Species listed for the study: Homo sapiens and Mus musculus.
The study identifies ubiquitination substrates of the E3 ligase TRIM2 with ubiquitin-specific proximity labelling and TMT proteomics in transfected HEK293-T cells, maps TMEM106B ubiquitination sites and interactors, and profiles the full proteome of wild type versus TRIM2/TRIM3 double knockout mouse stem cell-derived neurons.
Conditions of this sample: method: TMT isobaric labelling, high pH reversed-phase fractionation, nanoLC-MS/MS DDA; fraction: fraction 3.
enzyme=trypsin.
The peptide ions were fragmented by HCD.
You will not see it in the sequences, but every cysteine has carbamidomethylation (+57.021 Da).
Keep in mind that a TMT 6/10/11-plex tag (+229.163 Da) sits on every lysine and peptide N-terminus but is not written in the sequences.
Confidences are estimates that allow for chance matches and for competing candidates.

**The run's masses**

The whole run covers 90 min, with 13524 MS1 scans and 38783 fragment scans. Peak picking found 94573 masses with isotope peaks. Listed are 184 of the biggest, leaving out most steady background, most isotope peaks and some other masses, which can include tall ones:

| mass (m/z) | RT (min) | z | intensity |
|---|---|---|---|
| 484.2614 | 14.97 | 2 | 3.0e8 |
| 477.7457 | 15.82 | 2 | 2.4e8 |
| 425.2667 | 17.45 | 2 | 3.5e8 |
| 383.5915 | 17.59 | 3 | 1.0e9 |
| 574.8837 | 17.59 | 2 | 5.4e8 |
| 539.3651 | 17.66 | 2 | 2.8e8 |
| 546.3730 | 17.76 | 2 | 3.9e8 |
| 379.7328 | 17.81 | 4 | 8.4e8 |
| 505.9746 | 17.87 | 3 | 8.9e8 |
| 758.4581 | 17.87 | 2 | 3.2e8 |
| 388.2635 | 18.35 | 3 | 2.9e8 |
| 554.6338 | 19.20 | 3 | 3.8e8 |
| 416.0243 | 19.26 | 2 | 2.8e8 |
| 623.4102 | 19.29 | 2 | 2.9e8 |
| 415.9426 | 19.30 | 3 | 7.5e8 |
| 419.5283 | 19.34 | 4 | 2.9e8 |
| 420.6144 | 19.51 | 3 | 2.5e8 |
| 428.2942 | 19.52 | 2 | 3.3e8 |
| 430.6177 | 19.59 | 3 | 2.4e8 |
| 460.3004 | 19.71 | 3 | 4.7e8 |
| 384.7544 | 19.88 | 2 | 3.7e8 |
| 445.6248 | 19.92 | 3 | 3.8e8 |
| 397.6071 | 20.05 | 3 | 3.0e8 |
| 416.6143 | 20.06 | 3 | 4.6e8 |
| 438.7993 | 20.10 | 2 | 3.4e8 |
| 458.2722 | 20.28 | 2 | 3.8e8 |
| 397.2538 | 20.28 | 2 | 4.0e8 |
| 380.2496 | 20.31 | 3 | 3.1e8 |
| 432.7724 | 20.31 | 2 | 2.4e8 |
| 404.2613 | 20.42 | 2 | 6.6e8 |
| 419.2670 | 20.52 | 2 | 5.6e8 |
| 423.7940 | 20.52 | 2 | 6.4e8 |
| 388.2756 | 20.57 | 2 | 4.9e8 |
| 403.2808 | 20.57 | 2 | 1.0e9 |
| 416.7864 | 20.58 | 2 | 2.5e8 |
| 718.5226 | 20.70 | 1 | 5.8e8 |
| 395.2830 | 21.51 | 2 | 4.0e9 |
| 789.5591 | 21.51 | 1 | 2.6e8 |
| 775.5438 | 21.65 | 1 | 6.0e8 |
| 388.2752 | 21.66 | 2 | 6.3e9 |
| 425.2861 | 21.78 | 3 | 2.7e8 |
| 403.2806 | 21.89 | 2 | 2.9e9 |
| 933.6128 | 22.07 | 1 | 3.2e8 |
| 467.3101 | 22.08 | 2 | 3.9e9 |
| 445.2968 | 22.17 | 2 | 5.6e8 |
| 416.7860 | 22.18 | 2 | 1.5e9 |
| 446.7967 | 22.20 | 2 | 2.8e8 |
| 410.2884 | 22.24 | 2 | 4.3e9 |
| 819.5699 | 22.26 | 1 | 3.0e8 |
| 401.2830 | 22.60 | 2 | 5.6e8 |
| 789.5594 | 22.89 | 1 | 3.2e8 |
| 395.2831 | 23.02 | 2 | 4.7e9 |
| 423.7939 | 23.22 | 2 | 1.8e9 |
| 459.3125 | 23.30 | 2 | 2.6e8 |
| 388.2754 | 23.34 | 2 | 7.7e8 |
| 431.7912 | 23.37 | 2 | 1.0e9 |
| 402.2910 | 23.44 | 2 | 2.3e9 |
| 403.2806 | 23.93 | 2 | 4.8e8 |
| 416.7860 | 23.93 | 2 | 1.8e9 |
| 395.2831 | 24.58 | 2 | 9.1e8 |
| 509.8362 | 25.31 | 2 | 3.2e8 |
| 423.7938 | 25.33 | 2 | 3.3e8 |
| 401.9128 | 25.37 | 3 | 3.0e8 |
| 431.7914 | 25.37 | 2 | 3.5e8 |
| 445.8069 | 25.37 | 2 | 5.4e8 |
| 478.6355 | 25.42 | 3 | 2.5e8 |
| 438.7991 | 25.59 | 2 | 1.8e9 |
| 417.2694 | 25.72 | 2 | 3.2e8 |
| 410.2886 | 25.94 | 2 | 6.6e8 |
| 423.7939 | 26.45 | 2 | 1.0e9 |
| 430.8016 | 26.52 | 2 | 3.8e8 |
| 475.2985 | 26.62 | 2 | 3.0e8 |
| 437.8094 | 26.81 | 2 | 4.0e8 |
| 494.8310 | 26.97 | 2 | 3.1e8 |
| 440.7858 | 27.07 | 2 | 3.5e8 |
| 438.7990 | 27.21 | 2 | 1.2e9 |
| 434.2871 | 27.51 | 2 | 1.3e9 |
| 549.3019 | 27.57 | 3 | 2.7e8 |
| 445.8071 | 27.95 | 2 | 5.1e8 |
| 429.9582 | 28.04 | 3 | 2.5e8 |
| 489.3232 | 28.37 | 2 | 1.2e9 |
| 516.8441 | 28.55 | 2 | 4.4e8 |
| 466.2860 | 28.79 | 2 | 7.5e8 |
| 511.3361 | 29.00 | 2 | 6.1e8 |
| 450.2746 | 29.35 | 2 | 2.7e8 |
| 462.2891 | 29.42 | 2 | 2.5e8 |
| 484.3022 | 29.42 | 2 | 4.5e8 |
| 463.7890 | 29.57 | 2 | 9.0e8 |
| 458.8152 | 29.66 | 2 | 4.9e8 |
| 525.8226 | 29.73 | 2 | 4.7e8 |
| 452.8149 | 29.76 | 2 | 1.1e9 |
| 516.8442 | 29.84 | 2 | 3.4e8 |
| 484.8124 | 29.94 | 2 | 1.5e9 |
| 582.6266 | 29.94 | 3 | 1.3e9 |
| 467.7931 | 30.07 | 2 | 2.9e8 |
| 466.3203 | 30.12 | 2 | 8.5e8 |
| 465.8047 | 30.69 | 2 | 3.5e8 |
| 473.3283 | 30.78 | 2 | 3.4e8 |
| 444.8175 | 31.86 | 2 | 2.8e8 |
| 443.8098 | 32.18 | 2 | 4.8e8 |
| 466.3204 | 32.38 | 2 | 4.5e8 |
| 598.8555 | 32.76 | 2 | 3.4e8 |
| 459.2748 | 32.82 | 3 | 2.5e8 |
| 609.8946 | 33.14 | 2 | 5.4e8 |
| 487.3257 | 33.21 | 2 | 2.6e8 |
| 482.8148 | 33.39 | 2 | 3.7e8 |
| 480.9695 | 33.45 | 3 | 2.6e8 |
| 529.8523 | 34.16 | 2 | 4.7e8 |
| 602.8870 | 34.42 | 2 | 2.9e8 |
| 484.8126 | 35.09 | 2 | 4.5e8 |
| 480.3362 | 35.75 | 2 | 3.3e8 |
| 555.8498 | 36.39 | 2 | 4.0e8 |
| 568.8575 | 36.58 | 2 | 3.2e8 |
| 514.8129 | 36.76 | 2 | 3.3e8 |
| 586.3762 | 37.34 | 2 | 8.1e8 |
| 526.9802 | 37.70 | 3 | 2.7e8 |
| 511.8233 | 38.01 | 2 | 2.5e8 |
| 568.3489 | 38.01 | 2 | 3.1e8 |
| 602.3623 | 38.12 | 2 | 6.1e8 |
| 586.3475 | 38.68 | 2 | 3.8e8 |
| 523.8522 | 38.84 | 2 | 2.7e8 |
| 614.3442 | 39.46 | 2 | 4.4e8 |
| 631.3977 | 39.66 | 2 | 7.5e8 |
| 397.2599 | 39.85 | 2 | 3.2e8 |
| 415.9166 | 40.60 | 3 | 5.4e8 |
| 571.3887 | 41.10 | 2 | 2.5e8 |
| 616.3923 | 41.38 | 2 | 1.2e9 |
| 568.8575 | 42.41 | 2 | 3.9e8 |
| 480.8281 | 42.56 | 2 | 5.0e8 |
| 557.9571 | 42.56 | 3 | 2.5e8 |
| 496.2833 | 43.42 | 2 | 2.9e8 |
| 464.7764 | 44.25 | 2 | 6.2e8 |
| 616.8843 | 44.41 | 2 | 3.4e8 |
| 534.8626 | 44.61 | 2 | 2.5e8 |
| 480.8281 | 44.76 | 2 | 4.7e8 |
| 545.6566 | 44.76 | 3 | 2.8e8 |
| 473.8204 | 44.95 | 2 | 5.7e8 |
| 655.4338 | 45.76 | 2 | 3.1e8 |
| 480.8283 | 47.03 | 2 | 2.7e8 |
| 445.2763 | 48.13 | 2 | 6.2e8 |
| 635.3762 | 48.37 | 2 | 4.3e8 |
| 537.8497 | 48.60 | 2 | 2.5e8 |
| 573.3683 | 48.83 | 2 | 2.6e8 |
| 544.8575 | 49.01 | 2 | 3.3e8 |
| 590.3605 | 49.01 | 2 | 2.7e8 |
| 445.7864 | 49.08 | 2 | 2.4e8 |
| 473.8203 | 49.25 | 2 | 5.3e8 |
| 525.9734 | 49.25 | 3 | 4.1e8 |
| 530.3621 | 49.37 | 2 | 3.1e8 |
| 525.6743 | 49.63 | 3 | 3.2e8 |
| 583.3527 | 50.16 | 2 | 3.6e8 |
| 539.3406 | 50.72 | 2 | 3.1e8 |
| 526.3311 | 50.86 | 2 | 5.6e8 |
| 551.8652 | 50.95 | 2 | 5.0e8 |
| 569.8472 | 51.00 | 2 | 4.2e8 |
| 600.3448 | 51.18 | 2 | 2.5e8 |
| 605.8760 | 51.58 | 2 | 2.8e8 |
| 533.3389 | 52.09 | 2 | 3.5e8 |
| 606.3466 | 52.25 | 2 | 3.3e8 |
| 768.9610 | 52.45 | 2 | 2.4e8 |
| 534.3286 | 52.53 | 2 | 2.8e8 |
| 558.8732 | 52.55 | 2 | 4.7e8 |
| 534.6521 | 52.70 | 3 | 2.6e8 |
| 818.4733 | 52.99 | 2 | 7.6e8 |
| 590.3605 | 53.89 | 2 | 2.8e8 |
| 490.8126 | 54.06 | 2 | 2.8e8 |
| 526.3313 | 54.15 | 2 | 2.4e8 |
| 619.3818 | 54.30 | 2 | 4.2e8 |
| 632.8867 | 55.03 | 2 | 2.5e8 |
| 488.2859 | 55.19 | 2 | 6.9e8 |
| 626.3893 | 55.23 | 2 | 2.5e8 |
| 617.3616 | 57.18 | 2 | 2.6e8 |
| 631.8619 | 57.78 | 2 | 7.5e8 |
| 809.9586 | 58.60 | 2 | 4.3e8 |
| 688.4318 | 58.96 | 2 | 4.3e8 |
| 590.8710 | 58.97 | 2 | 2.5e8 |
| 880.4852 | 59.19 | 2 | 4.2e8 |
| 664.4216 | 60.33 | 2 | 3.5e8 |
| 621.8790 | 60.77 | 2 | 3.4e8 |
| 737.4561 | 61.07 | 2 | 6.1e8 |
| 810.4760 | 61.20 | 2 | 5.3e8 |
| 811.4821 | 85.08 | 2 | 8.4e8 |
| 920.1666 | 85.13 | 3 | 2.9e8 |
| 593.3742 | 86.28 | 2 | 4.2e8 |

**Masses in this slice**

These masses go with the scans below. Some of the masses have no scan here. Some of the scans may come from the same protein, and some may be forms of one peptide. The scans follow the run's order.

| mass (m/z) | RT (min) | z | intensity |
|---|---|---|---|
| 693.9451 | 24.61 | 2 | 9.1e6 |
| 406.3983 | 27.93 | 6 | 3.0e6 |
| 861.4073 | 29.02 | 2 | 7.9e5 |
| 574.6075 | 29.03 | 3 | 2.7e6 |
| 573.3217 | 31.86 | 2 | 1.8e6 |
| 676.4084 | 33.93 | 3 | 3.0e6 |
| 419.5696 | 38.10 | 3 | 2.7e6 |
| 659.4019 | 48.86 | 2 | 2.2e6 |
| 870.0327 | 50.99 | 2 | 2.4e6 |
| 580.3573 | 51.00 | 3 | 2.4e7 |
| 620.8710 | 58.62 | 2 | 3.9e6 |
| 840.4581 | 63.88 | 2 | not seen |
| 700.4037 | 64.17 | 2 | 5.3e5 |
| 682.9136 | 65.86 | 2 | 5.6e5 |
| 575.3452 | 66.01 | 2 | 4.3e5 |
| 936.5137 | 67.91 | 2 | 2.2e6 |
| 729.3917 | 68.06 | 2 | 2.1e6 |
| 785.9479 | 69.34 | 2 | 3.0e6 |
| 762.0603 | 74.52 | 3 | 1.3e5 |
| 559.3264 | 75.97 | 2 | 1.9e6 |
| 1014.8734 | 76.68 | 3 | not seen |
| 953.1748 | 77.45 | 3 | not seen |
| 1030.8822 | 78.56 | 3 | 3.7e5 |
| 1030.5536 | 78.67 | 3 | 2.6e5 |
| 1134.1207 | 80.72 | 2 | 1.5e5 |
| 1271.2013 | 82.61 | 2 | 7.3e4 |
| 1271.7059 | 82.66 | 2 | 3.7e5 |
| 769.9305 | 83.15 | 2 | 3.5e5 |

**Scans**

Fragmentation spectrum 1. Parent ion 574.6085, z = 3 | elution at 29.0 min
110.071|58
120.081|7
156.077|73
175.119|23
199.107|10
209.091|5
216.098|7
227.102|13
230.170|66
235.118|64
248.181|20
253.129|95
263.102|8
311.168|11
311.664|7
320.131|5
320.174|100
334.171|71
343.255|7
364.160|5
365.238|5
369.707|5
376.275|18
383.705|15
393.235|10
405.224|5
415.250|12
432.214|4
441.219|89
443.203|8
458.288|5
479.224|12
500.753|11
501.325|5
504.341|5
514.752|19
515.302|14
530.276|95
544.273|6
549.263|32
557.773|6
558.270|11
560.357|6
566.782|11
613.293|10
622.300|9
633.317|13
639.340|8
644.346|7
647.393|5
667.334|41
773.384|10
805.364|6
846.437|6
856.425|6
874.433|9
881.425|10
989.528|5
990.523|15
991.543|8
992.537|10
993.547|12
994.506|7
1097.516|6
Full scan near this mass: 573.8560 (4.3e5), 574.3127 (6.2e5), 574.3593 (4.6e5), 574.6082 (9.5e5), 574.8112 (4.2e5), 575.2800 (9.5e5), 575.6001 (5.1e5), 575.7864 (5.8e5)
Peak annotations:
| m/z | ion |
|---|---|
| 156.077 | y1 +H |
| 253.129 | y2 +P |
| 479.224 | y4 +PE |
| 415.250 | b2 +GQ |
| 530.276 | b3 +D |
| 667.334 | b4 +H |
| 334.171 | b4 2+ |
| 383.705 | b5 2+ +V |
| 881.425 | b6 +D |
| 441.219 | b6 2+ |
| 514.752 | b7 2+ +F |
| 558.270 | b8 2+ +S |
| 622.300 | b9 2+ +Q |
| 235.118 | y2-H2O |
| 364.160 | y3-H2O |
| 432.214 | b6-H2O 2+ |
| 1097.516 | b8-H2O |
| 549.263 | b8-H2O 2+ |
| 613.293 | b9-H2O 2+ |
| 639.340 | a4 |
| 199.107 | PE-CO internal |
| 209.091 | PE-H2O internal |
| 216.098 | SQ internal |
| 227.102 | PE internal |
| 263.102 | DF internal |
| 110.071 | immonium H |
| 120.081 | immonium F |
| 230.170 | intact tag |
Candidate: GQDHVDFSQPEPH (confident, 99%)

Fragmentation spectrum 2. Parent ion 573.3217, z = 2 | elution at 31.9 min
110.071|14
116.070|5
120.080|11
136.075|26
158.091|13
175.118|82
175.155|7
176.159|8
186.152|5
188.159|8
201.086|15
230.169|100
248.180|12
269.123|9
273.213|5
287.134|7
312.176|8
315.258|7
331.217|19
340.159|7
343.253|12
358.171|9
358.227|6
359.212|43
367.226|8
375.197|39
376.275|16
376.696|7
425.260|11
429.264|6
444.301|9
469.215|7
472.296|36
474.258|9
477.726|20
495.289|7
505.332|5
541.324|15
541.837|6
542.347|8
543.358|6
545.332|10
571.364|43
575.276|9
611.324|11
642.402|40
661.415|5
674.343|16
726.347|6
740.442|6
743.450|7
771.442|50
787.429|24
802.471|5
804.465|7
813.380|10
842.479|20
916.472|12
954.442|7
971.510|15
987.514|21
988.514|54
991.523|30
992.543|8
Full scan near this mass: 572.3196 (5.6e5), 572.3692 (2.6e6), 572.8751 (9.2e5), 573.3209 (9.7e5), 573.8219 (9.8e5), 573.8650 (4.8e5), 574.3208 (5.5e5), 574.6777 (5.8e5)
Peak annotations:
| m/z | ion |
|---|---|
| 175.118 | y1 +R |
| 375.197 | y3 +AE |
| 575.276 | y5 +AE |
| 674.343 | y6 +V |
| 787.429 | y7 +I |
| 359.212 | b1 +E |
| 472.296 | b2 +I |
| 571.364 | b3 +V |
| 642.402 | b4 +A |
| 771.442 | b5 +E |
| 842.479 | b6 +A |
| 158.091 | y1-NH3 |
| 287.134 | y2-NH3 |
| 358.171 | y3-NH3 |
| 331.217 | a1 |
| 444.301 | a2 |
| 743.450 | a5 |
| 201.086 | AE internal |
| 230.169 | intact tag |
Candidate: EIVAEAER (confident, 99%)

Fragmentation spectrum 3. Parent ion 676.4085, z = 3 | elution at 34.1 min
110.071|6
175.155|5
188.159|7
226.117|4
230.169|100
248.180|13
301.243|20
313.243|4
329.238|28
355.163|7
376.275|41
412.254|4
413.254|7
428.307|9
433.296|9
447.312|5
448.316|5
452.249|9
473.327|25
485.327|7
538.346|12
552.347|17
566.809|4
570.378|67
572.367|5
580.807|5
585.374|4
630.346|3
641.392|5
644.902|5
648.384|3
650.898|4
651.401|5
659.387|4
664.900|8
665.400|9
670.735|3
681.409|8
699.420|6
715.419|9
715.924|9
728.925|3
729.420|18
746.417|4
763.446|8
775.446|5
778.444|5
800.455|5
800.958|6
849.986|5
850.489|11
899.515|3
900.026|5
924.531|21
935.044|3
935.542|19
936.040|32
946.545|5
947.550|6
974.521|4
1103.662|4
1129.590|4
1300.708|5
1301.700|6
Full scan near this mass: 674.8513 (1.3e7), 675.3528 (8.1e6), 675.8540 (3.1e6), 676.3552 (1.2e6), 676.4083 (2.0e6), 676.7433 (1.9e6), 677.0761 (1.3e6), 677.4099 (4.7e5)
Peak annotations:
| m/z | ion |
|---|---|
| 376.275 | y1 +K |
| 473.327 | y2 +P |
| 570.378 | y3 +P |
| 699.420 | y4 +E |
| 924.531 | y6 +PQ |
| 641.392 | y7 2+ +K |
| 800.455 | y11 2+ |
| 849.986 | y12 2+ +V |
| 329.238 | b1 +V |
| 428.307 | b2 +V |
| 485.327 | b3 +G |
| 572.367 | b4 +S |
| 659.387 | b5 +S |
| 746.417 | b6 +S |
| 552.347 | b7 2+ +K |
| 664.900 | b9 2+ +PQ |
| 729.420 | b10 2+ +E |
| 681.409 | y4-H2O |
| 301.243 | a1 |
| 670.735 | parent-NH3 3+ |
| 226.117 | PQ internal |
| 230.169 | intact tag |
| 665.400 | b9 2+ 13C |
| 800.958 | y11 2+ 13C |
Candidate: VVGSSSKPQEPPK (confident, 99%)

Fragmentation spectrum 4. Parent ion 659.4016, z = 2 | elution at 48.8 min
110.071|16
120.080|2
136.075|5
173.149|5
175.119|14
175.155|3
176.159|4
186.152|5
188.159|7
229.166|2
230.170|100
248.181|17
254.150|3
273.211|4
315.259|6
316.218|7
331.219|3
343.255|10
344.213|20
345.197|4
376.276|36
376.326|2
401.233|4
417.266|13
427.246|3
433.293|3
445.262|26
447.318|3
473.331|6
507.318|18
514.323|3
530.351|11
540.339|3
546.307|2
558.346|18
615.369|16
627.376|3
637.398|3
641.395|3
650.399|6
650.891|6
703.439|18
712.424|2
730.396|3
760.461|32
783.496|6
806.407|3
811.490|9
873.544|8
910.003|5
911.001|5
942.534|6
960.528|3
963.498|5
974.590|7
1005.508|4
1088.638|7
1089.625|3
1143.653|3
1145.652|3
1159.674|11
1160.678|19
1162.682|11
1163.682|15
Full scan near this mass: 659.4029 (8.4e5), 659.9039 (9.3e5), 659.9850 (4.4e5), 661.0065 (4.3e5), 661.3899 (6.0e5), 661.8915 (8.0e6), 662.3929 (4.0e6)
Peak annotations:
| m/z | ion |
|---|---|
| 376.276 | y1 +K |
| 507.318 | y2 +M |
| 703.439 | y4 +PV |
| 760.461 | y5 +G |
| 873.544 | y6 +L |
| 974.590 | y7 +T |
| 344.213 | b1 +N |
| 445.262 | b2 +T |
| 558.346 | b3 +L |
| 615.369 | b4 +G |
| 712.424 | b5 +P |
| 811.490 | b6 +V |
| 942.534 | b7 +M |
| 540.339 | b3-H2O |
| 316.218 | a1 |
| 417.266 | a2 |
| 530.351 | a3 |
| 783.496 | a6 |
| 650.399 | parent-H2O 2+ |
| 650.891 | parent-NH3 2+ |
| 254.150 | GPV internal |
| 230.170 | intact tag |
Candidate: NTLGPVMK (confident, 99%)

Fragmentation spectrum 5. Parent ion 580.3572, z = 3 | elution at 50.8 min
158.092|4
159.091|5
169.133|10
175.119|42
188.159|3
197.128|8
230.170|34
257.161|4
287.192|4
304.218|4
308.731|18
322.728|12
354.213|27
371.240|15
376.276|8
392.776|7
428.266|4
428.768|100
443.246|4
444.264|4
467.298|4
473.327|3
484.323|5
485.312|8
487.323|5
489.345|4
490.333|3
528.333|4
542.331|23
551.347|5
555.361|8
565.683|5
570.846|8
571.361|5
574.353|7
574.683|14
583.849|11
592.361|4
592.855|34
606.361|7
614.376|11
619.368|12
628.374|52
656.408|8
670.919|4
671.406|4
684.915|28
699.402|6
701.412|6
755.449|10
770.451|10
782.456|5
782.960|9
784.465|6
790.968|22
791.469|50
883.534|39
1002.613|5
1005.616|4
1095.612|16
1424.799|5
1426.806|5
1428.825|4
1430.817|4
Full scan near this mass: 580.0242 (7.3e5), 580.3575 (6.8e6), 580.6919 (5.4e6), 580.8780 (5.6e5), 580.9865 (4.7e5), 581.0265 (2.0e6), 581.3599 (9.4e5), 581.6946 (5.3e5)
Peak annotations:
| m/z | ion |
|---|---|
| 175.119 | y1 +R |
| 371.240 | y3 +PV |
| 484.323 | y4 +L |
| 555.361 | y5 +A |
| 656.408 | y6 +T |
| 770.451 | y7 +N |
| 883.534 | y8 +L |
| 1095.612 | y10 +PD |
| 287.192 | b1 +G |
| 322.728 | b2 2+ +K |
| 428.768 | b4 2+ +PD |
| 485.312 | b5 2+ +L |
| 542.331 | b6 2+ +N |
| 592.855 | b7 2+ +T |
| 628.374 | b8 2+ +A |
| 684.915 | b9 2+ +L |
| 158.092 | y1-NH3 |
| 257.161 | y2-NH3 |
| 354.213 | y3-NH3 |
| 467.298 | y4-NH3 |
| 583.849 | b7-H2O 2+ |
| 619.368 | b8-H2O 2+ |
| 574.353 | parent-H2O 3+ |
| 574.683 | parent-NH3 3+ |
| 169.133 | PV-CO internal |
| 197.128 | PV internal |
| 230.170 | intact tag |
Candidate: GKPDLNTALPVR (confident, 99%)

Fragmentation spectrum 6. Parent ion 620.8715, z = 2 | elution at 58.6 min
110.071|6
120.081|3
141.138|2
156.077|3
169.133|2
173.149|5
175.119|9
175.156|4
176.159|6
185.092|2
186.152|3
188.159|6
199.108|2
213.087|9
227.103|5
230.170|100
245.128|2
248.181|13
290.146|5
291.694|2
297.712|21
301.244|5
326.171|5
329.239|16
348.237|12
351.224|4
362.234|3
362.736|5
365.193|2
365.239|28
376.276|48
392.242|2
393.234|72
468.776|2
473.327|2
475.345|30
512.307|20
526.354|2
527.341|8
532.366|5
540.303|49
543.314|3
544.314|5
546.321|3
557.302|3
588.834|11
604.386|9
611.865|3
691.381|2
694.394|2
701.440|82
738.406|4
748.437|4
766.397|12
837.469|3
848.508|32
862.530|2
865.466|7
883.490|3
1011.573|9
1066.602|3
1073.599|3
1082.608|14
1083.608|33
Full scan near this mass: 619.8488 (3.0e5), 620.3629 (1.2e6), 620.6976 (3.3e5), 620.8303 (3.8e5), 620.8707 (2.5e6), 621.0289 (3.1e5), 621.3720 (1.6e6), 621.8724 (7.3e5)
Peak annotations: none
Candidate: none found

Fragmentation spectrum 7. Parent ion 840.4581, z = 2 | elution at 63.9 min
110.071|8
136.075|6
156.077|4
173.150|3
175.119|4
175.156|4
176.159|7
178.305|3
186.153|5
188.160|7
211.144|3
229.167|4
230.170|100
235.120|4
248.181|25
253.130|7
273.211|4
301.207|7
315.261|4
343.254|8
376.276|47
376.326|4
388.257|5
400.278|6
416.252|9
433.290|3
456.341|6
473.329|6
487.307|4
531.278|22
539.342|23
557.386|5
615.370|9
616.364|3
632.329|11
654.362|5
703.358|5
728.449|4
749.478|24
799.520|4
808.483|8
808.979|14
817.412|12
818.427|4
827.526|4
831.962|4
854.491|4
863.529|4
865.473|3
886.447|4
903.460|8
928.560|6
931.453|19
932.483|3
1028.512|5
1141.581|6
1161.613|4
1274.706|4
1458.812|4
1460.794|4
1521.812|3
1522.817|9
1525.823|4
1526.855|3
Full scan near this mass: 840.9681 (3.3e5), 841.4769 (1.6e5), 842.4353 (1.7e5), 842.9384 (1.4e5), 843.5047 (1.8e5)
Peak annotations:
| m/z | ion |
|---|---|
| 376.276 | y1 +K |
| 539.342 | y2 +Y |
| 749.478 | y4 +PL |
| 863.529 | y5 +N |
| 416.252 | b1 +W |
| 531.278 | b2 +D |
| 632.329 | b3 +T |
| 703.358 | b4 +A |
| 817.412 | b5 +N |
| 931.453 | b6 +N |
| 1028.512 | b7 +P |
| 1141.581 | b8 +L |
| 388.257 | a1 |
| 903.460 | a6 |
| 831.962 | parent-NH3 2+ |
| 136.075 | immonium Y |
| 230.170 | intact tag |
Candidate: WDTANNPLYK (confident, 99%)
Likely also present: AVSQIVTVYDK, charge 2, m/z 841.00; its peaks: b2 400.278, b3 487.307, b4 615.370, b6 827.526, y5 854.491

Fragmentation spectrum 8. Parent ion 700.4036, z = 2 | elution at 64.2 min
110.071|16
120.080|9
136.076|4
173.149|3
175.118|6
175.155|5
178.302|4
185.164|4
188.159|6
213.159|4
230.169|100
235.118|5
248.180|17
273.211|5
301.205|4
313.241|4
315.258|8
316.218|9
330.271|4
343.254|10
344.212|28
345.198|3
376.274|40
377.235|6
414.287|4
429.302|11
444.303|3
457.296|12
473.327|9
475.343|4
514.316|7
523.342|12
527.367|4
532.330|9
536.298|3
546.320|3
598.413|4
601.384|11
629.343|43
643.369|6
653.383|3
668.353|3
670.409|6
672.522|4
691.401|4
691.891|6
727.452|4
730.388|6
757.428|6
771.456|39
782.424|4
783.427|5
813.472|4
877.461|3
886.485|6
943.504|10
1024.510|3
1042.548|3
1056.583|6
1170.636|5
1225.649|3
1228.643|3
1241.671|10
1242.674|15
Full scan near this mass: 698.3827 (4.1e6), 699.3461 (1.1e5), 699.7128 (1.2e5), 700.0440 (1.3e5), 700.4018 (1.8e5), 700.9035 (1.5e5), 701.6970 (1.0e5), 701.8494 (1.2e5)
Peak annotations:
| m/z | ion |
|---|---|
| 376.274 | y1 +K |
| 523.342 | y2 +F |
| 670.409 | y3 +F |
| 771.456 | y4 +T |
| 886.485 | y5 +N[+0.9840] |
| 943.504 | y6 +G |
| 1056.583 | y7 +I |
| 344.212 | b1 +N |
| 457.296 | b2 +I |
| 514.316 | b3 +G |
| 629.343 | b4 +N[+0.9840] |
| 730.388 | b5 +T |
| 877.461 | b6 +F |
| 653.383 | y3-NH3 |
| 316.218 | a1 |
| 429.302 | a2 |
| 691.401 | parent-H2O 2+ |
| 691.891 | parent-NH3 2+ |
| 120.080 | immonium F |
| 230.169 | intact tag |
Candidate: NIGN[+0.9840]TFFK (confident, 99%)

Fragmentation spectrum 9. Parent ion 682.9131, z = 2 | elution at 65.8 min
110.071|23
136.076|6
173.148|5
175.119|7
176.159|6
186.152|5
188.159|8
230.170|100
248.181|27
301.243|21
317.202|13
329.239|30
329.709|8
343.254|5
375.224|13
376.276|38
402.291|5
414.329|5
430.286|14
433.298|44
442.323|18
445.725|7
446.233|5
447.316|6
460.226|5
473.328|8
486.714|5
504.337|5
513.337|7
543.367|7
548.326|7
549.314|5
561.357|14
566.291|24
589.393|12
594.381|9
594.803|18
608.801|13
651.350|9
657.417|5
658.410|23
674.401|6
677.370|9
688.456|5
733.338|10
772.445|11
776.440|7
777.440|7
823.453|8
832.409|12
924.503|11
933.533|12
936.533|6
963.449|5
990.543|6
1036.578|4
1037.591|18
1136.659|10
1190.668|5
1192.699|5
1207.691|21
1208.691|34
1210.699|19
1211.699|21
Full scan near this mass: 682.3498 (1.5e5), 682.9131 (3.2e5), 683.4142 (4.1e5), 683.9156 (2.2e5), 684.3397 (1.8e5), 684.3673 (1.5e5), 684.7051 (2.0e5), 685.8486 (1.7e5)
Peak annotations:
| m/z | ion |
|---|---|
| 376.276 | y1 +K |
| 433.298 | y2 +G |
| 548.326 | y3 +D |
| 677.370 | y4 +E |
| 776.440 | y5 +V |
| 329.239 | b1 +V |
| 442.323 | b2 +L |
| 589.393 | b3 +F |
| 688.456 | b4 +V |
| 301.243 | a1 |
| 414.329 | a2 |
| 674.401 | parent-NH3 2+ |
| 230.170 | intact tag |
Candidate: VLFVEDGK (confident, 99%)

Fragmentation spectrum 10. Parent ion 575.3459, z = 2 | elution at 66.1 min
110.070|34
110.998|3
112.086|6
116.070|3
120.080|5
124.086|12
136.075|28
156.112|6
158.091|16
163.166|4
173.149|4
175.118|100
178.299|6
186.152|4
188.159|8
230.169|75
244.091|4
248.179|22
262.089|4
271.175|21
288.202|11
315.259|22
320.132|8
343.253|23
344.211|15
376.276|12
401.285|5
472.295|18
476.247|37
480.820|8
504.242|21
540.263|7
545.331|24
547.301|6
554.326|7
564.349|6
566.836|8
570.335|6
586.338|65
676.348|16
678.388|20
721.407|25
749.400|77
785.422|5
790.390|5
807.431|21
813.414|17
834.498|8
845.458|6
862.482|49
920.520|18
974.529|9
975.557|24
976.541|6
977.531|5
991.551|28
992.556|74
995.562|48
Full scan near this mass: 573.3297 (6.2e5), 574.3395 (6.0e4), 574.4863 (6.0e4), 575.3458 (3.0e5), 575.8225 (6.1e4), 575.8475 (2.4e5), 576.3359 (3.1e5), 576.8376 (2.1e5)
Peak annotations:
| m/z | ion |
|---|---|
| 175.118 | y1 +R |
| 288.202 | y2 +L |
| 401.285 | y3 +L |
| 564.349 | y4 +Y |
| 678.388 | y5 +N |
| 807.431 | y6 +E |
| 343.253 | b1 +I |
| 472.295 | b2 +E |
| 586.338 | b3 +N |
| 749.400 | b4 +Y |
| 862.482 | b5 +L |
| 975.557 | b6 +L |
| 158.091 | y1-NH3 |
| 271.175 | y2-NH3 |
| 845.458 | b5-NH3 |
| 315.259 | a1 |
| 721.407 | a4 |
| 244.091 | EN internal |
| 112.086 | immonium R-NH3 |
| 136.075 | immonium Y |
| 230.169 | intact tag |
Candidate: IENYLLR (confident, 99%)

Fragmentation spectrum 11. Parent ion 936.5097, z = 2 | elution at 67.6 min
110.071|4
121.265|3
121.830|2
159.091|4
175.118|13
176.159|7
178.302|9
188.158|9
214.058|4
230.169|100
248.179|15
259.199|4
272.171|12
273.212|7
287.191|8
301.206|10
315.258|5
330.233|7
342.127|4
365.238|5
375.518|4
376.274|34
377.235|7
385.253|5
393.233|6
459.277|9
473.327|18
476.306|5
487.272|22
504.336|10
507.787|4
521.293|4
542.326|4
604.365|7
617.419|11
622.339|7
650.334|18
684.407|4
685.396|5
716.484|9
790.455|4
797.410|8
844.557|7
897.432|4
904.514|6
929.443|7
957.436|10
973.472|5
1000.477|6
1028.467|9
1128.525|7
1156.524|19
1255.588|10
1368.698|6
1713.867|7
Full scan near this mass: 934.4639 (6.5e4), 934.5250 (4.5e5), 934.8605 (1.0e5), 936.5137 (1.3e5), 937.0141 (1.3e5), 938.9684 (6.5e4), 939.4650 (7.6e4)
Peak annotations:
| m/z | ion |
|---|---|
| 376.274 | y1 +K |
| 504.336 | y2 +Q |
| 617.419 | y3 +L |
| 716.484 | y4 +V |
| 844.557 | y5 +Q |
| 287.191 | b1 +G |
| 487.272 | b3 +AE |
| 650.334 | b4 +Y |
| 797.410 | b5 +F |
| 957.436 | b6 +C |
| 1028.467 | b7 +A |
| 1156.524 | b8 +Q |
| 1255.588 | b9 +V |
| 1368.698 | b10 +L |
| 259.199 | a1 |
| 330.233 | a2 |
| 459.277 | a3 |
| 622.339 | a4 |
| 929.443 | a6 |
| 1000.477 | a7 |
| 230.169 | intact tag |
Candidate: GAEYFCAQVLQK (confident, 99%)

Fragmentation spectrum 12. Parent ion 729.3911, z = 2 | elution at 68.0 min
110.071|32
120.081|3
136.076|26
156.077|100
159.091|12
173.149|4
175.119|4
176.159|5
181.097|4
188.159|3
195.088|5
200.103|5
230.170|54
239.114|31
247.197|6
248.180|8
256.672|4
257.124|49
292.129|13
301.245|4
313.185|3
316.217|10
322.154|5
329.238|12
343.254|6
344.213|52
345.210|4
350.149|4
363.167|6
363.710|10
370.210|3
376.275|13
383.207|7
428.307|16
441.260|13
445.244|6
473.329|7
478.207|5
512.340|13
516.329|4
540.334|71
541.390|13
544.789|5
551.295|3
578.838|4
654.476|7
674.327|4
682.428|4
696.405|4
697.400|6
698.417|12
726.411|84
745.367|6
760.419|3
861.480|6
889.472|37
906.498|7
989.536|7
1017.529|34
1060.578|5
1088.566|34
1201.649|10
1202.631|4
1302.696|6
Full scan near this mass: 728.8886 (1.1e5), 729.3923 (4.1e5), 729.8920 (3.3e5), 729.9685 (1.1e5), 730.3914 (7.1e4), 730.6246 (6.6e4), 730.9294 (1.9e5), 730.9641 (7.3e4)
Peak annotations:
| m/z | ion |
|---|---|
| 156.077 | y1 +H |
| 257.124 | y2 +T |
| 370.210 | y3 +L |
| 344.213 | b1 +N |
| 441.260 | b2 +P |
| 540.334 | b3 +V |
| 726.411 | b4 +W |
| 889.472 | b5 +Y |
| 1017.529 | b6 +Q |
| 1088.566 | b7 +A |
| 1201.649 | b8 +L |
| 1302.696 | b9 +T |
| 239.114 | y2-H2O |
| 551.295 | y5-H2O |
| 316.217 | a1 |
| 512.340 | a3 |
| 698.417 | a4 |
| 861.480 | a5 |
| 989.536 | a6 |
| 1060.578 | a7 |
| 200.103 | QA internal |
| 292.129 | YQ internal |
| 313.185 | QAL internal |
| 322.154 | WY-CO internal |
| 350.149 | WY internal |
| 363.167 | YQA internal |
| 383.207 | PVW internal |
| 478.207 | WYQ internal |
| 674.327 | PVWYQ internal |
| 745.367 | PVWYQA internal |
| 110.071 | immonium H |
| 136.076 | immonium Y |
| 159.091 | immonium W |
| 230.170 | intact tag |
Candidate: NPVWYQALTH (confident, 99%)

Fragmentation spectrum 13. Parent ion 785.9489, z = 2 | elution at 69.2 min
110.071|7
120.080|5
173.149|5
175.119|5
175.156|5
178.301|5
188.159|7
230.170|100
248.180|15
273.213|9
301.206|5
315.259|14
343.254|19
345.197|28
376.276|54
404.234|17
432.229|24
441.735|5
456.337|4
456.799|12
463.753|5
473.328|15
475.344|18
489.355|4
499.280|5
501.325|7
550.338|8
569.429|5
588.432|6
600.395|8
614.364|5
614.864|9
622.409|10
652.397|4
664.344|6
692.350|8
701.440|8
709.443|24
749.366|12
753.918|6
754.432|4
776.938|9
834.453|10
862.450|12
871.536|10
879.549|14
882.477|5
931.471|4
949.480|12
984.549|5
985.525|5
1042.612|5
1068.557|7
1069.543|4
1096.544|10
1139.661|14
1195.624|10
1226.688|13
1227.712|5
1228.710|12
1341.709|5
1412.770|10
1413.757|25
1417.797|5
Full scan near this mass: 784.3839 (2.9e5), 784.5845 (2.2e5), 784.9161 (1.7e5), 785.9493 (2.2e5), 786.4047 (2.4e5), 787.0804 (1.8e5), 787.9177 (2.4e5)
Peak annotations:
| m/z | ion |
|---|---|
| 376.276 | y1 +K |
| 475.344 | y2 +V |
| 622.409 | y3 +F |
| 709.443 | y4 +S |
| 879.549 | y6 +GL |
| 1042.612 | y7 +Y |
| 1139.661 | y8 +P |
| 1226.688 | y9 +S |
| 345.197 | b1 +D |
| 432.229 | b2 +S |
| 692.350 | b4 +PY |
| 749.366 | b5 +G |
| 862.450 | b6 +L |
| 949.480 | b7 +S |
| 1096.544 | b8 +F |
| 1195.624 | b9 +V |
| 931.471 | b7-H2O |
| 404.234 | a2 |
| 834.453 | a6 |
| 1068.557 | a8 |
| 776.938 | parent-H2O 2+ |
| 120.080 | immonium F |
| 230.170 | intact tag |
Candidate: DSPYGLSFVK (confident, 99%)

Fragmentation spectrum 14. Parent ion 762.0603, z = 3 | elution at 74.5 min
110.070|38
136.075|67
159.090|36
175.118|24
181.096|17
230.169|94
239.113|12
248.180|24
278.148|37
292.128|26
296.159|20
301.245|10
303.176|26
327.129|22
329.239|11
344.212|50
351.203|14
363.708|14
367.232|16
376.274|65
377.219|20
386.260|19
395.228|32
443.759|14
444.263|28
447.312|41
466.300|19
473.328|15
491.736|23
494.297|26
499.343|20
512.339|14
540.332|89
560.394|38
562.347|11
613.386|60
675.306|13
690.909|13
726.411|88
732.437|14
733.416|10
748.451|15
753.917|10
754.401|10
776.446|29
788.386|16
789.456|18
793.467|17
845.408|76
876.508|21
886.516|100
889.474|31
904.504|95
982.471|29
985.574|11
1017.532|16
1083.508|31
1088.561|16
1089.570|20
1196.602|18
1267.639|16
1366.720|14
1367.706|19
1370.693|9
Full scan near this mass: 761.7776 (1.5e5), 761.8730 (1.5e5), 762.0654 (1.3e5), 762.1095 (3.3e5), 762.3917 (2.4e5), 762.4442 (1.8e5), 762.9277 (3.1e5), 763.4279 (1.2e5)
Against scan 12, this peptide measures about 826.39 Da heavier. Recurring here: that scan's b1, b3, b4, b5, b6 and b7. Moved by the same mass: scan 12's y1 to 982.471 (y8 here), y2 to 1083.508 (y9 here), y3 to 1196.602 (y10 here).
Peak annotations:
| m/z | ion |
|---|---|
| 175.118 | y1 +R |
| 303.176 | y2 +Q |
| 675.306 | y5 +NEE |
| 788.386 | y6 +L |
| 845.408 | y7 +G |
| 982.471 | y8 +H |
| 491.736 | y8 2+ |
| 1083.508 | y9 +T |
| 1196.602 | y10 +L |
| 1267.639 | y11 +A |
| 344.212 | b1 +N |
| 540.332 | b3 +PV |
| 726.411 | b4 +W |
| 889.474 | b5 +Y |
| 1017.532 | b6 +Q |
| 1088.561 | b7 +A |
| 512.339 | a3 |
| 110.070 | immonium H |
| 136.075 | immonium Y |
| 159.090 | immonium W |
| 230.169 | intact tag |
| 1089.570 | b7 13C |
Candidate: NPVWYQALTHGLNEEQR (confident, 99%)

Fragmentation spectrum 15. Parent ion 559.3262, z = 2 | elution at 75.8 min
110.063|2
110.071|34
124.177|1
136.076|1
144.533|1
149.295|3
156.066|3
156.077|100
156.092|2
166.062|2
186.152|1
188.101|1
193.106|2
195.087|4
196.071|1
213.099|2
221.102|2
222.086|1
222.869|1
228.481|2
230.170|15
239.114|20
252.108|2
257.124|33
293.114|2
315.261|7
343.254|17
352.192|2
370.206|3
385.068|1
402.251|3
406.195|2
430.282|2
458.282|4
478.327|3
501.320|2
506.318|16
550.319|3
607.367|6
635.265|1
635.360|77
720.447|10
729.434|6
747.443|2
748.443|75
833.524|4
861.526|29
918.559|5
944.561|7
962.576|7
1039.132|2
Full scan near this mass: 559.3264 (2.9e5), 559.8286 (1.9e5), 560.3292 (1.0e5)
Peak annotations:
| m/z | ion |
|---|---|
| 156.077 | y1 +H |
| 257.124 | y2 +T |
| 370.206 | y3 +L |
| 343.254 | b1 +L |
| 506.318 | b2 +Y |
| 635.360 | b3 +E |
| 748.443 | b4 +L |
| 861.526 | b5 +L |
| 962.576 | b6 +T |
| 239.114 | y2-H2O |
| 944.561 | b6-H2O |
| 315.261 | a1 |
| 478.327 | a2 |
| 607.367 | a3 |
| 720.447 | a4 |
| 550.319 | parent-H2O 2+ |
| 293.114 | YE internal |
| 406.195 | YEL internal |
| 110.071 | immonium H |
| 136.076 | immonium Y |
| 230.170 | intact tag |
Candidate: LYELLTH (confident, 99%)

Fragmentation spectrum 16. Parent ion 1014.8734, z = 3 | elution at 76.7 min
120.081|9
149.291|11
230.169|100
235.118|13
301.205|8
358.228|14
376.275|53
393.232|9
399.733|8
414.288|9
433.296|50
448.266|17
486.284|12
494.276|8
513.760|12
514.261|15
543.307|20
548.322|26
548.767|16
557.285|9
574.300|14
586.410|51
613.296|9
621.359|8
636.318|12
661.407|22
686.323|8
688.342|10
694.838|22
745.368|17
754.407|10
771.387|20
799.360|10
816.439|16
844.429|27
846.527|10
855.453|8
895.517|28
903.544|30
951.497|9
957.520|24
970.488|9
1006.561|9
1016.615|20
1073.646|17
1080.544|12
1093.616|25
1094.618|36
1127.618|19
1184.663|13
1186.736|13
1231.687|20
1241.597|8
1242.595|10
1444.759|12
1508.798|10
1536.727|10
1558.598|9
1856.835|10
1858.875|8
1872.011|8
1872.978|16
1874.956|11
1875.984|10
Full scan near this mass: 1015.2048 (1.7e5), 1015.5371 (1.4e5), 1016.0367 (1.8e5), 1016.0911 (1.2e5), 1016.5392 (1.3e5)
Peak annotations:
| m/z | ion |
|---|---|
| 376.275 | y1 +K |
| 433.296 | y2 +G |
| 548.322 | y3 +D |
| 661.407 | y4 +L |
| 399.733 | y5 2+ +H |
| 895.517 | y6 +P |
| 448.266 | y6 2+ |
| 1093.616 | y8 +PT |
| 301.205 | b1 +A |
| 486.284 | b3 +NA |
| 543.307 | b4 +G |
| 754.407 | b6 +PN |
| 855.453 | b7 +T |
| 1241.597 | b11 |
| 951.497 | b8-H2O |
| 120.081 | immonium F |
| 230.169 | intact tag |
| 1242.595 | b11 13C |
Candidate: ANAGPNTNGSQFFITTVPTPHLDGK (confident, 99%)

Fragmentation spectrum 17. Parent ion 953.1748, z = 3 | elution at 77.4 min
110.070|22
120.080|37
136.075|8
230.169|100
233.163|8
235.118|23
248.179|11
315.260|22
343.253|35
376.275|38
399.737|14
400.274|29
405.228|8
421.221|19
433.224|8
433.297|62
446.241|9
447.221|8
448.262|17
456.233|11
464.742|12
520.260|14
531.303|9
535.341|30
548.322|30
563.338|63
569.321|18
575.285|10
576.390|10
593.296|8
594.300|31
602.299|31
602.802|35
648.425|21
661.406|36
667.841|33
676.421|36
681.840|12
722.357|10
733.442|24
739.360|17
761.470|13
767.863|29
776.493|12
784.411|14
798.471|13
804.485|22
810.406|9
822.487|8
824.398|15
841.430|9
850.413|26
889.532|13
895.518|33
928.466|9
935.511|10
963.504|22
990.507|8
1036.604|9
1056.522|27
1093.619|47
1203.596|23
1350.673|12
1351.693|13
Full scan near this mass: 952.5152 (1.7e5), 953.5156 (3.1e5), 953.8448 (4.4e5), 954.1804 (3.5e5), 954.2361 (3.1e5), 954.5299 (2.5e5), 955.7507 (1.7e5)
Compared with scan 16, the neutral mass is about 185.10 Da lighter. Recurring here: that scan's y1, y2, y3, y4, y5 2+, y6, y6 2+ and y8. Moved by the same mass: that scan's b6 to 569.321 (b4 here), b11 to 1056.522 (b9 here).
Peak annotations:
| m/z | ion |
|---|---|
| 376.275 | y1 +K |
| 433.297 | y2 +G |
| 548.322 | y3 +D |
| 661.406 | y4 +L |
| 798.471 | y5 +H |
| 399.737 | y5 2+ |
| 895.518 | y6 +P |
| 448.262 | y6 2+ |
| 1093.619 | y8 +PT |
| 569.321 | b4 |
| 784.411 | b6 +TN |
| 841.430 | b7 +G |
| 928.466 | b8 +S |
| 1056.522 | b9 +Q |
| 1203.596 | b10 +F |
| 1350.673 | b11 +F |
| 531.303 | y3-NH3 |
| 110.070 | immonium H |
| 120.080 | immonium F |
| 230.169 | intact tag |
Candidate: AGPNTNGSQFFITTVPTPHLDGK (probable, 90%)

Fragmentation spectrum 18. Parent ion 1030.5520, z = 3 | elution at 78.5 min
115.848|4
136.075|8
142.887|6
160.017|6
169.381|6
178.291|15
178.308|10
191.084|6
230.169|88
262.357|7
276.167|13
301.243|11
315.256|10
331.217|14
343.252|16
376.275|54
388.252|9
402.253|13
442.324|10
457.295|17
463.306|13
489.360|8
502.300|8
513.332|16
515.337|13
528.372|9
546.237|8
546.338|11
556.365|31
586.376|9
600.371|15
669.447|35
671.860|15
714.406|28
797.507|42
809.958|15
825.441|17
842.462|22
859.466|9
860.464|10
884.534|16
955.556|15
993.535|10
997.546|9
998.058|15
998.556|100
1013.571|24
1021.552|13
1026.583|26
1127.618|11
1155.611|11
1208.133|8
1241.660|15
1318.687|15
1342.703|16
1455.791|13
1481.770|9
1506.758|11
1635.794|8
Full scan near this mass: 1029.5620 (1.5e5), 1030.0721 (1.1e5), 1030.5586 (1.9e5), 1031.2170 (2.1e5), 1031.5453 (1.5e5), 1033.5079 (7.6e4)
Peak annotations:
| m/z | ion |
|---|---|
| 376.275 | y1 +K |
| 513.332 | y2 +H |
| 600.371 | y3 +S |
| 714.406 | y4 +N |
| 842.462 | y5 +Q |
| 955.556 | y6 +L |
| 1026.583 | y7 +A |
| 1155.611 | y8 +E |
| 1318.687 | y9 +Y |
| 1506.758 | y11 +ST |
| 457.295 | b2 +VQ |
| 556.365 | b3 +V |
| 669.447 | b4 +L |
| 797.507 | b5 +Q |
| 884.534 | b6 +S |
| 1013.571 | b7 +E |
| 1127.618 | b8 +N |
| 1241.660 | b9 +N |
| 1342.703 | b10 +T |
| 1455.791 | b11 +L |
| 825.441 | y5-NH3 |
| 301.243 | a1 |
| 528.372 | a3 |
| 136.075 | immonium Y |
| 230.169 | intact tag |
Candidate: VQVLQSENNTLQSTYEALQNSHK (confident, 99%)

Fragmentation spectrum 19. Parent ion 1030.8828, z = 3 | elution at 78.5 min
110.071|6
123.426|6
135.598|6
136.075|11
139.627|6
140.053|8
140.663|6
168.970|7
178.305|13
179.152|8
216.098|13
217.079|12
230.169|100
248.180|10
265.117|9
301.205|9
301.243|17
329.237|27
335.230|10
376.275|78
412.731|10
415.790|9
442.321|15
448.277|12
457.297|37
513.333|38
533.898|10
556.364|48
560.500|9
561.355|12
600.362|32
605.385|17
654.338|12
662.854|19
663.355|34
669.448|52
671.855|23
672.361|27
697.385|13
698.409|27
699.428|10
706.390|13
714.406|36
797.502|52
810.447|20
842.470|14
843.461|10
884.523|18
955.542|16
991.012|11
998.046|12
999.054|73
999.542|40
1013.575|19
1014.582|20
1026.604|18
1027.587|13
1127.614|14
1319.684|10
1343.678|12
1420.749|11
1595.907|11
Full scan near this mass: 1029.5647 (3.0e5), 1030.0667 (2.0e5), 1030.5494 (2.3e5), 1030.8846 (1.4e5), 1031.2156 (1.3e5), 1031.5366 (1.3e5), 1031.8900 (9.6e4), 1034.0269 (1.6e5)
Peak annotations:
| m/z | ion |
|---|---|
| 376.275 | y1 +K |
| 513.333 | y2 +H |
| 600.362 | y3 +S |
| 714.406 | y4 +N |
| 842.470 | y5 +Q |
| 955.542 | y6 +L |
| 1026.604 | y7 +A |
| 329.237 | b1 +V |
| 457.297 | b2 +Q |
| 556.364 | b3 +V |
| 669.448 | b4 +L |
| 797.502 | b5 +Q |
| 884.523 | b6 +S |
| 1013.575 | b7 +E |
| 1127.614 | b8 +N |
| 697.385 | y4-NH3 |
| 412.731 | y5-H2O 2+ |
| 301.243 | a1 |
| 216.098 | QS internal |
| 217.079 | SE internal |
| 265.117 | TY internal |
| 110.071 | immonium H |
| 136.075 | immonium Y |
| 230.169 | intact tag |
| 1014.582 | b7 13C |
Candidate: VQVLQSENNTLQSTYEALQNSHK as its M+1 isotope (confident, 98%)

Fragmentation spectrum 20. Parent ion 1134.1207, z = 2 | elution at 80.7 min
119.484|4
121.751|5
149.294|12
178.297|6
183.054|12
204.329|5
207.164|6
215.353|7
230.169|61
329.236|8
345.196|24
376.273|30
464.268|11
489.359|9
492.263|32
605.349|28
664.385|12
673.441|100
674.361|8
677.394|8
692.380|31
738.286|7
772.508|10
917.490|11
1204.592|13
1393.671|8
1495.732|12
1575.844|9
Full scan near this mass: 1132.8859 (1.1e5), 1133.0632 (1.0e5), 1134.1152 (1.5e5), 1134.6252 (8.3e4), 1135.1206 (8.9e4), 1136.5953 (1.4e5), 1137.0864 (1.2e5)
Peak annotations:
| m/z | ion |
|---|---|
| 376.273 | y1 +K |
| 489.359 | y2 +L |
| 673.441 | y4 +PS |
| 772.508 | y5 +V |
| 1575.844 | y12 |
| 345.196 | b1 +D |
| 492.263 | b2 +F |
| 605.349 | b3 +L |
| 692.380 | b4 +S |
| 917.490 | b6 +PQ |
| 1204.592 | b9 +TAD |
| 1495.732 | b11 +YQ |
| 674.361 | b4-H2O |
| 464.268 | a2 |
| 664.385 | a4 |
| 230.169 | intact tag |
Candidate: DFLSPQTADYQVPSLK (confident, 99%)

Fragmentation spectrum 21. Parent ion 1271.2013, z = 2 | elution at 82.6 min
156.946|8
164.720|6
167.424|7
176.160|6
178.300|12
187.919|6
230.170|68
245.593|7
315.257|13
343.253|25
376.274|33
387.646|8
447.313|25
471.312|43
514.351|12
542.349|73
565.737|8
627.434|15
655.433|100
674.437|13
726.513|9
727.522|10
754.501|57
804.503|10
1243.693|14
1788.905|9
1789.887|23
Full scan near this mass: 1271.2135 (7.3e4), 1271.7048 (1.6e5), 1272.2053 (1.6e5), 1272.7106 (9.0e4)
Peak annotations:
| m/z | ion |
|---|---|
| 376.274 | y1 +K |
| 447.313 | y2 +A |
| 674.437 | y4 +NL |
| 343.253 | b1 +L |
| 471.312 | b2 +Q |
| 542.349 | b3 +A |
| 655.433 | b4 +L |
| 754.501 | b5 +V |
| 315.257 | a1 |
| 514.351 | a3 |
| 627.434 | a4 |
| 230.170 | intact tag |
Candidate: LQALVPSAECPITEENLAK (confident, 99%)

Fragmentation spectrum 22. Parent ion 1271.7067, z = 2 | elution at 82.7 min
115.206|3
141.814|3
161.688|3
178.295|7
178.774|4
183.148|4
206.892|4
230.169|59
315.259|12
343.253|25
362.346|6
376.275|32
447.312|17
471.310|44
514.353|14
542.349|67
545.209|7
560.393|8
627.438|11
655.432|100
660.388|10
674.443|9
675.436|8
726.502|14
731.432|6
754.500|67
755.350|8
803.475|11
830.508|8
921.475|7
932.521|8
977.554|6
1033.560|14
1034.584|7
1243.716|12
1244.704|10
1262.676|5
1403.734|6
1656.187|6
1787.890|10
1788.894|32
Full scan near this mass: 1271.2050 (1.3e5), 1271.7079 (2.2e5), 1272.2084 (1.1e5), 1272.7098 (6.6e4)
Peak annotations:
| m/z | ion |
|---|---|
| 376.275 | y1 +K |
| 447.312 | y2 +A |
| 560.393 | y3 +L |
| 674.443 | y4 +N |
| 803.475 | y5 +E |
| 932.521 | y6 +E |
| 1033.560 | y7 +T |
| 1243.716 | y9 +PI |
| 1403.734 | y10 +C |
| 1787.890 | y14 |
| 343.253 | b1 +L |
| 471.310 | b2 +Q |
| 542.349 | b3 +A |
| 655.432 | b4 +L |
| 754.500 | b5 +V |
| 315.259 | a1 |
| 514.353 | a3 |
| 627.438 | a4 |
| 726.502 | a5 |
| 1262.676 | parent-NH3 2+ |
| 230.169 | intact tag |
| 1788.894 | y14 13C |
Candidate: LQALVPSAECPITEENLAK as its M+1 isotope (confident, 99%)

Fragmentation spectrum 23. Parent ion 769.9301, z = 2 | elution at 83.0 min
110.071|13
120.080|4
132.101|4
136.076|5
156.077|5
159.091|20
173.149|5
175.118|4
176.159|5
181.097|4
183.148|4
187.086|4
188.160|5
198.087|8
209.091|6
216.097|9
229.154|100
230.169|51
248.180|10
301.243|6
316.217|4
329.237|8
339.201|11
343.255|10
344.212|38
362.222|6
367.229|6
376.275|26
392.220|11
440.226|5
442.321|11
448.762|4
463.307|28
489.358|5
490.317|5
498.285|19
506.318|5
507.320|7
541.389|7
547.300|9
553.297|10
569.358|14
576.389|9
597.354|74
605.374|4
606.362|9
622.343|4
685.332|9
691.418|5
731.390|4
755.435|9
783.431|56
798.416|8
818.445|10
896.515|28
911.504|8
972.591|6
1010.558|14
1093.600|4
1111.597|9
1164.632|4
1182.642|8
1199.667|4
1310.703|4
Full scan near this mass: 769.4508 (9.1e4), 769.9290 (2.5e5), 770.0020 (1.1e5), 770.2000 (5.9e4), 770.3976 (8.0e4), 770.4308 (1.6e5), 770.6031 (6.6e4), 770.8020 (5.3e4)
Peak annotations:
| m/z | ion |
|---|---|
| 132.101 | y1 +L |
| 229.154 | y2 +P |
| 344.212 | b1 +N |
| 498.285 | b3 +PG |
| 597.354 | b4 +V |
| 783.431 | b5 +W |
| 896.515 | b6 +L |
| 1010.558 | b7 +N |
| 1111.597 | b8 +T |
| 1182.642 | b9 +A |
| 1310.703 | b10 +Q |
| 339.201 | y3-H2O |
| 1093.600 | b8-H2O |
| 1164.632 | b9-H2O |
| 316.217 | a1 |
| 569.358 | a4 |
| 755.435 | a5 |
| 198.087 | NT-H2O internal |
| 216.097 | NT internal |
| 440.226 | PGVW internal |
| 159.091 | immonium W |
| 230.169 | intact tag |
Candidate: NPGVWLNTAQPL (confident, 99%)

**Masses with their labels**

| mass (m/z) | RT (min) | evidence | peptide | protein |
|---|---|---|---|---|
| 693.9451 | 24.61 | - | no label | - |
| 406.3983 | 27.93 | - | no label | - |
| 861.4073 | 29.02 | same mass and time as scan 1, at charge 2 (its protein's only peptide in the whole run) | GQDHVDFSQPEPH | Sema7a (rests on one peptide) |
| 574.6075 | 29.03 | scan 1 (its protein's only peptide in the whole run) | GQDHVDFSQPEPH | Sema7a (rests on one peptide) |
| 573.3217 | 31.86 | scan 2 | EIVAEAER | Eif5 |
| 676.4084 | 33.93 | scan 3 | VVGSSSKPQEPPK | Xrcc1 |
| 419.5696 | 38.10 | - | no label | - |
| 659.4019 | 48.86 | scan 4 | NTLGPVMK | Ap2b1 |
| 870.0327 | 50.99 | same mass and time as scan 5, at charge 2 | GKPDLNTALPVR | Mbd3 |
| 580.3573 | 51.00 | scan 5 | GKPDLNTALPVR | Mbd3 |
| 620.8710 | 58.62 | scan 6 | no label | - |
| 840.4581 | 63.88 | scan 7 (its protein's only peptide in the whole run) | WDTANNPLYK | Itgb3 (rests on one peptide) |
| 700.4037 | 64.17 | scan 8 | NIGN[+0.9840]TFFK | Ppid |
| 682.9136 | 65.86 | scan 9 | VLFVEDGK | Ap2b1 (or a close relative) |
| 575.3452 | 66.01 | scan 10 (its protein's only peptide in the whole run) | IENYLLR | Carmil1 (rests on one peptide) |
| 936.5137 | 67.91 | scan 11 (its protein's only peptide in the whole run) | GAEYFCAQVLQK | Clasp2 (or a close relative) (rests on one peptide) |
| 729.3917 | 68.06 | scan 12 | NPVWYQALTH | Ipo7 |
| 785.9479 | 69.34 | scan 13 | DSPYGLSFVK | Xrcc1 |
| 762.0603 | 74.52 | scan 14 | NPVWYQALTHGLNEEQR | Ipo7 |
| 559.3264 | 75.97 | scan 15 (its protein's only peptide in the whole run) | LYELLTH | Rfc3 (or a close relative) (rests on one peptide) |
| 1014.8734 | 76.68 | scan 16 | ANAGPNTNGSQFFITTVPTPHLDGK | Ppid |
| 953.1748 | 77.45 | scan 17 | AGPNTNGSQFFITTVPTPHLDGK | Ppid |
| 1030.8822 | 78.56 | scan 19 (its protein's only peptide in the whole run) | VQVLQSENNTLQSTYEALQNSHK as its M+1 isotope | Cenpf (rests on one peptide) |
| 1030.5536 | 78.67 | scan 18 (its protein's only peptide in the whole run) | VQVLQSENNTLQSTYEALQNSHK | Cenpf (rests on one peptide) |
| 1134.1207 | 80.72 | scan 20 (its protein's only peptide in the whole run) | DFLSPQTADYQVPSLK | Disp2 (rests on one peptide) |
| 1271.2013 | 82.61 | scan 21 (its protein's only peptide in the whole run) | LQALVPSAECPITEENLAK | Mcm3ap (rests on one peptide) |
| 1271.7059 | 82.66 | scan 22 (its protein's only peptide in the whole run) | LQALVPSAECPITEENLAK as its M+1 isotope | Mcm3ap (rests on one peptide) |
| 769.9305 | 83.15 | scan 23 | NPGVWLNTAQPL | Mbd3 |

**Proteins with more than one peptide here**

- Scans 3 and 13: 2 peptides of DNA repair protein XRCC1 (Xrcc1, Q60596). These scans cover residues 141-150 and 233-245 of its 631 residues.
- Scans 4 and 9: 2 peptides of AP-2 complex subunit beta (Ap2b1, Q9DBG3). These scans cover residues 789-796 and 824-831 of its 937 residues. 1 of the peptides could also come from a close relative.
- Scans 5 and 23: 2 peptides of Methyl-CpG-binding domain protein 3 (Mbd3, Q9Z2D8). These scans cover residues 91-102 and 203-214 of its 285 residues.
- Scans 8, 16 and 17: 3 peptides of Peptidyl-prolyl cis-trans isomerase D (Ppid, Q9CR16). These scans cover residues 121-145 and 228-235 of its 370 residues.
- Scans 12 and 14: 2 peptides of Importin-7 (Ipo7, Q9EPL8). These scans cover residues 973-989 of its 1038 residues.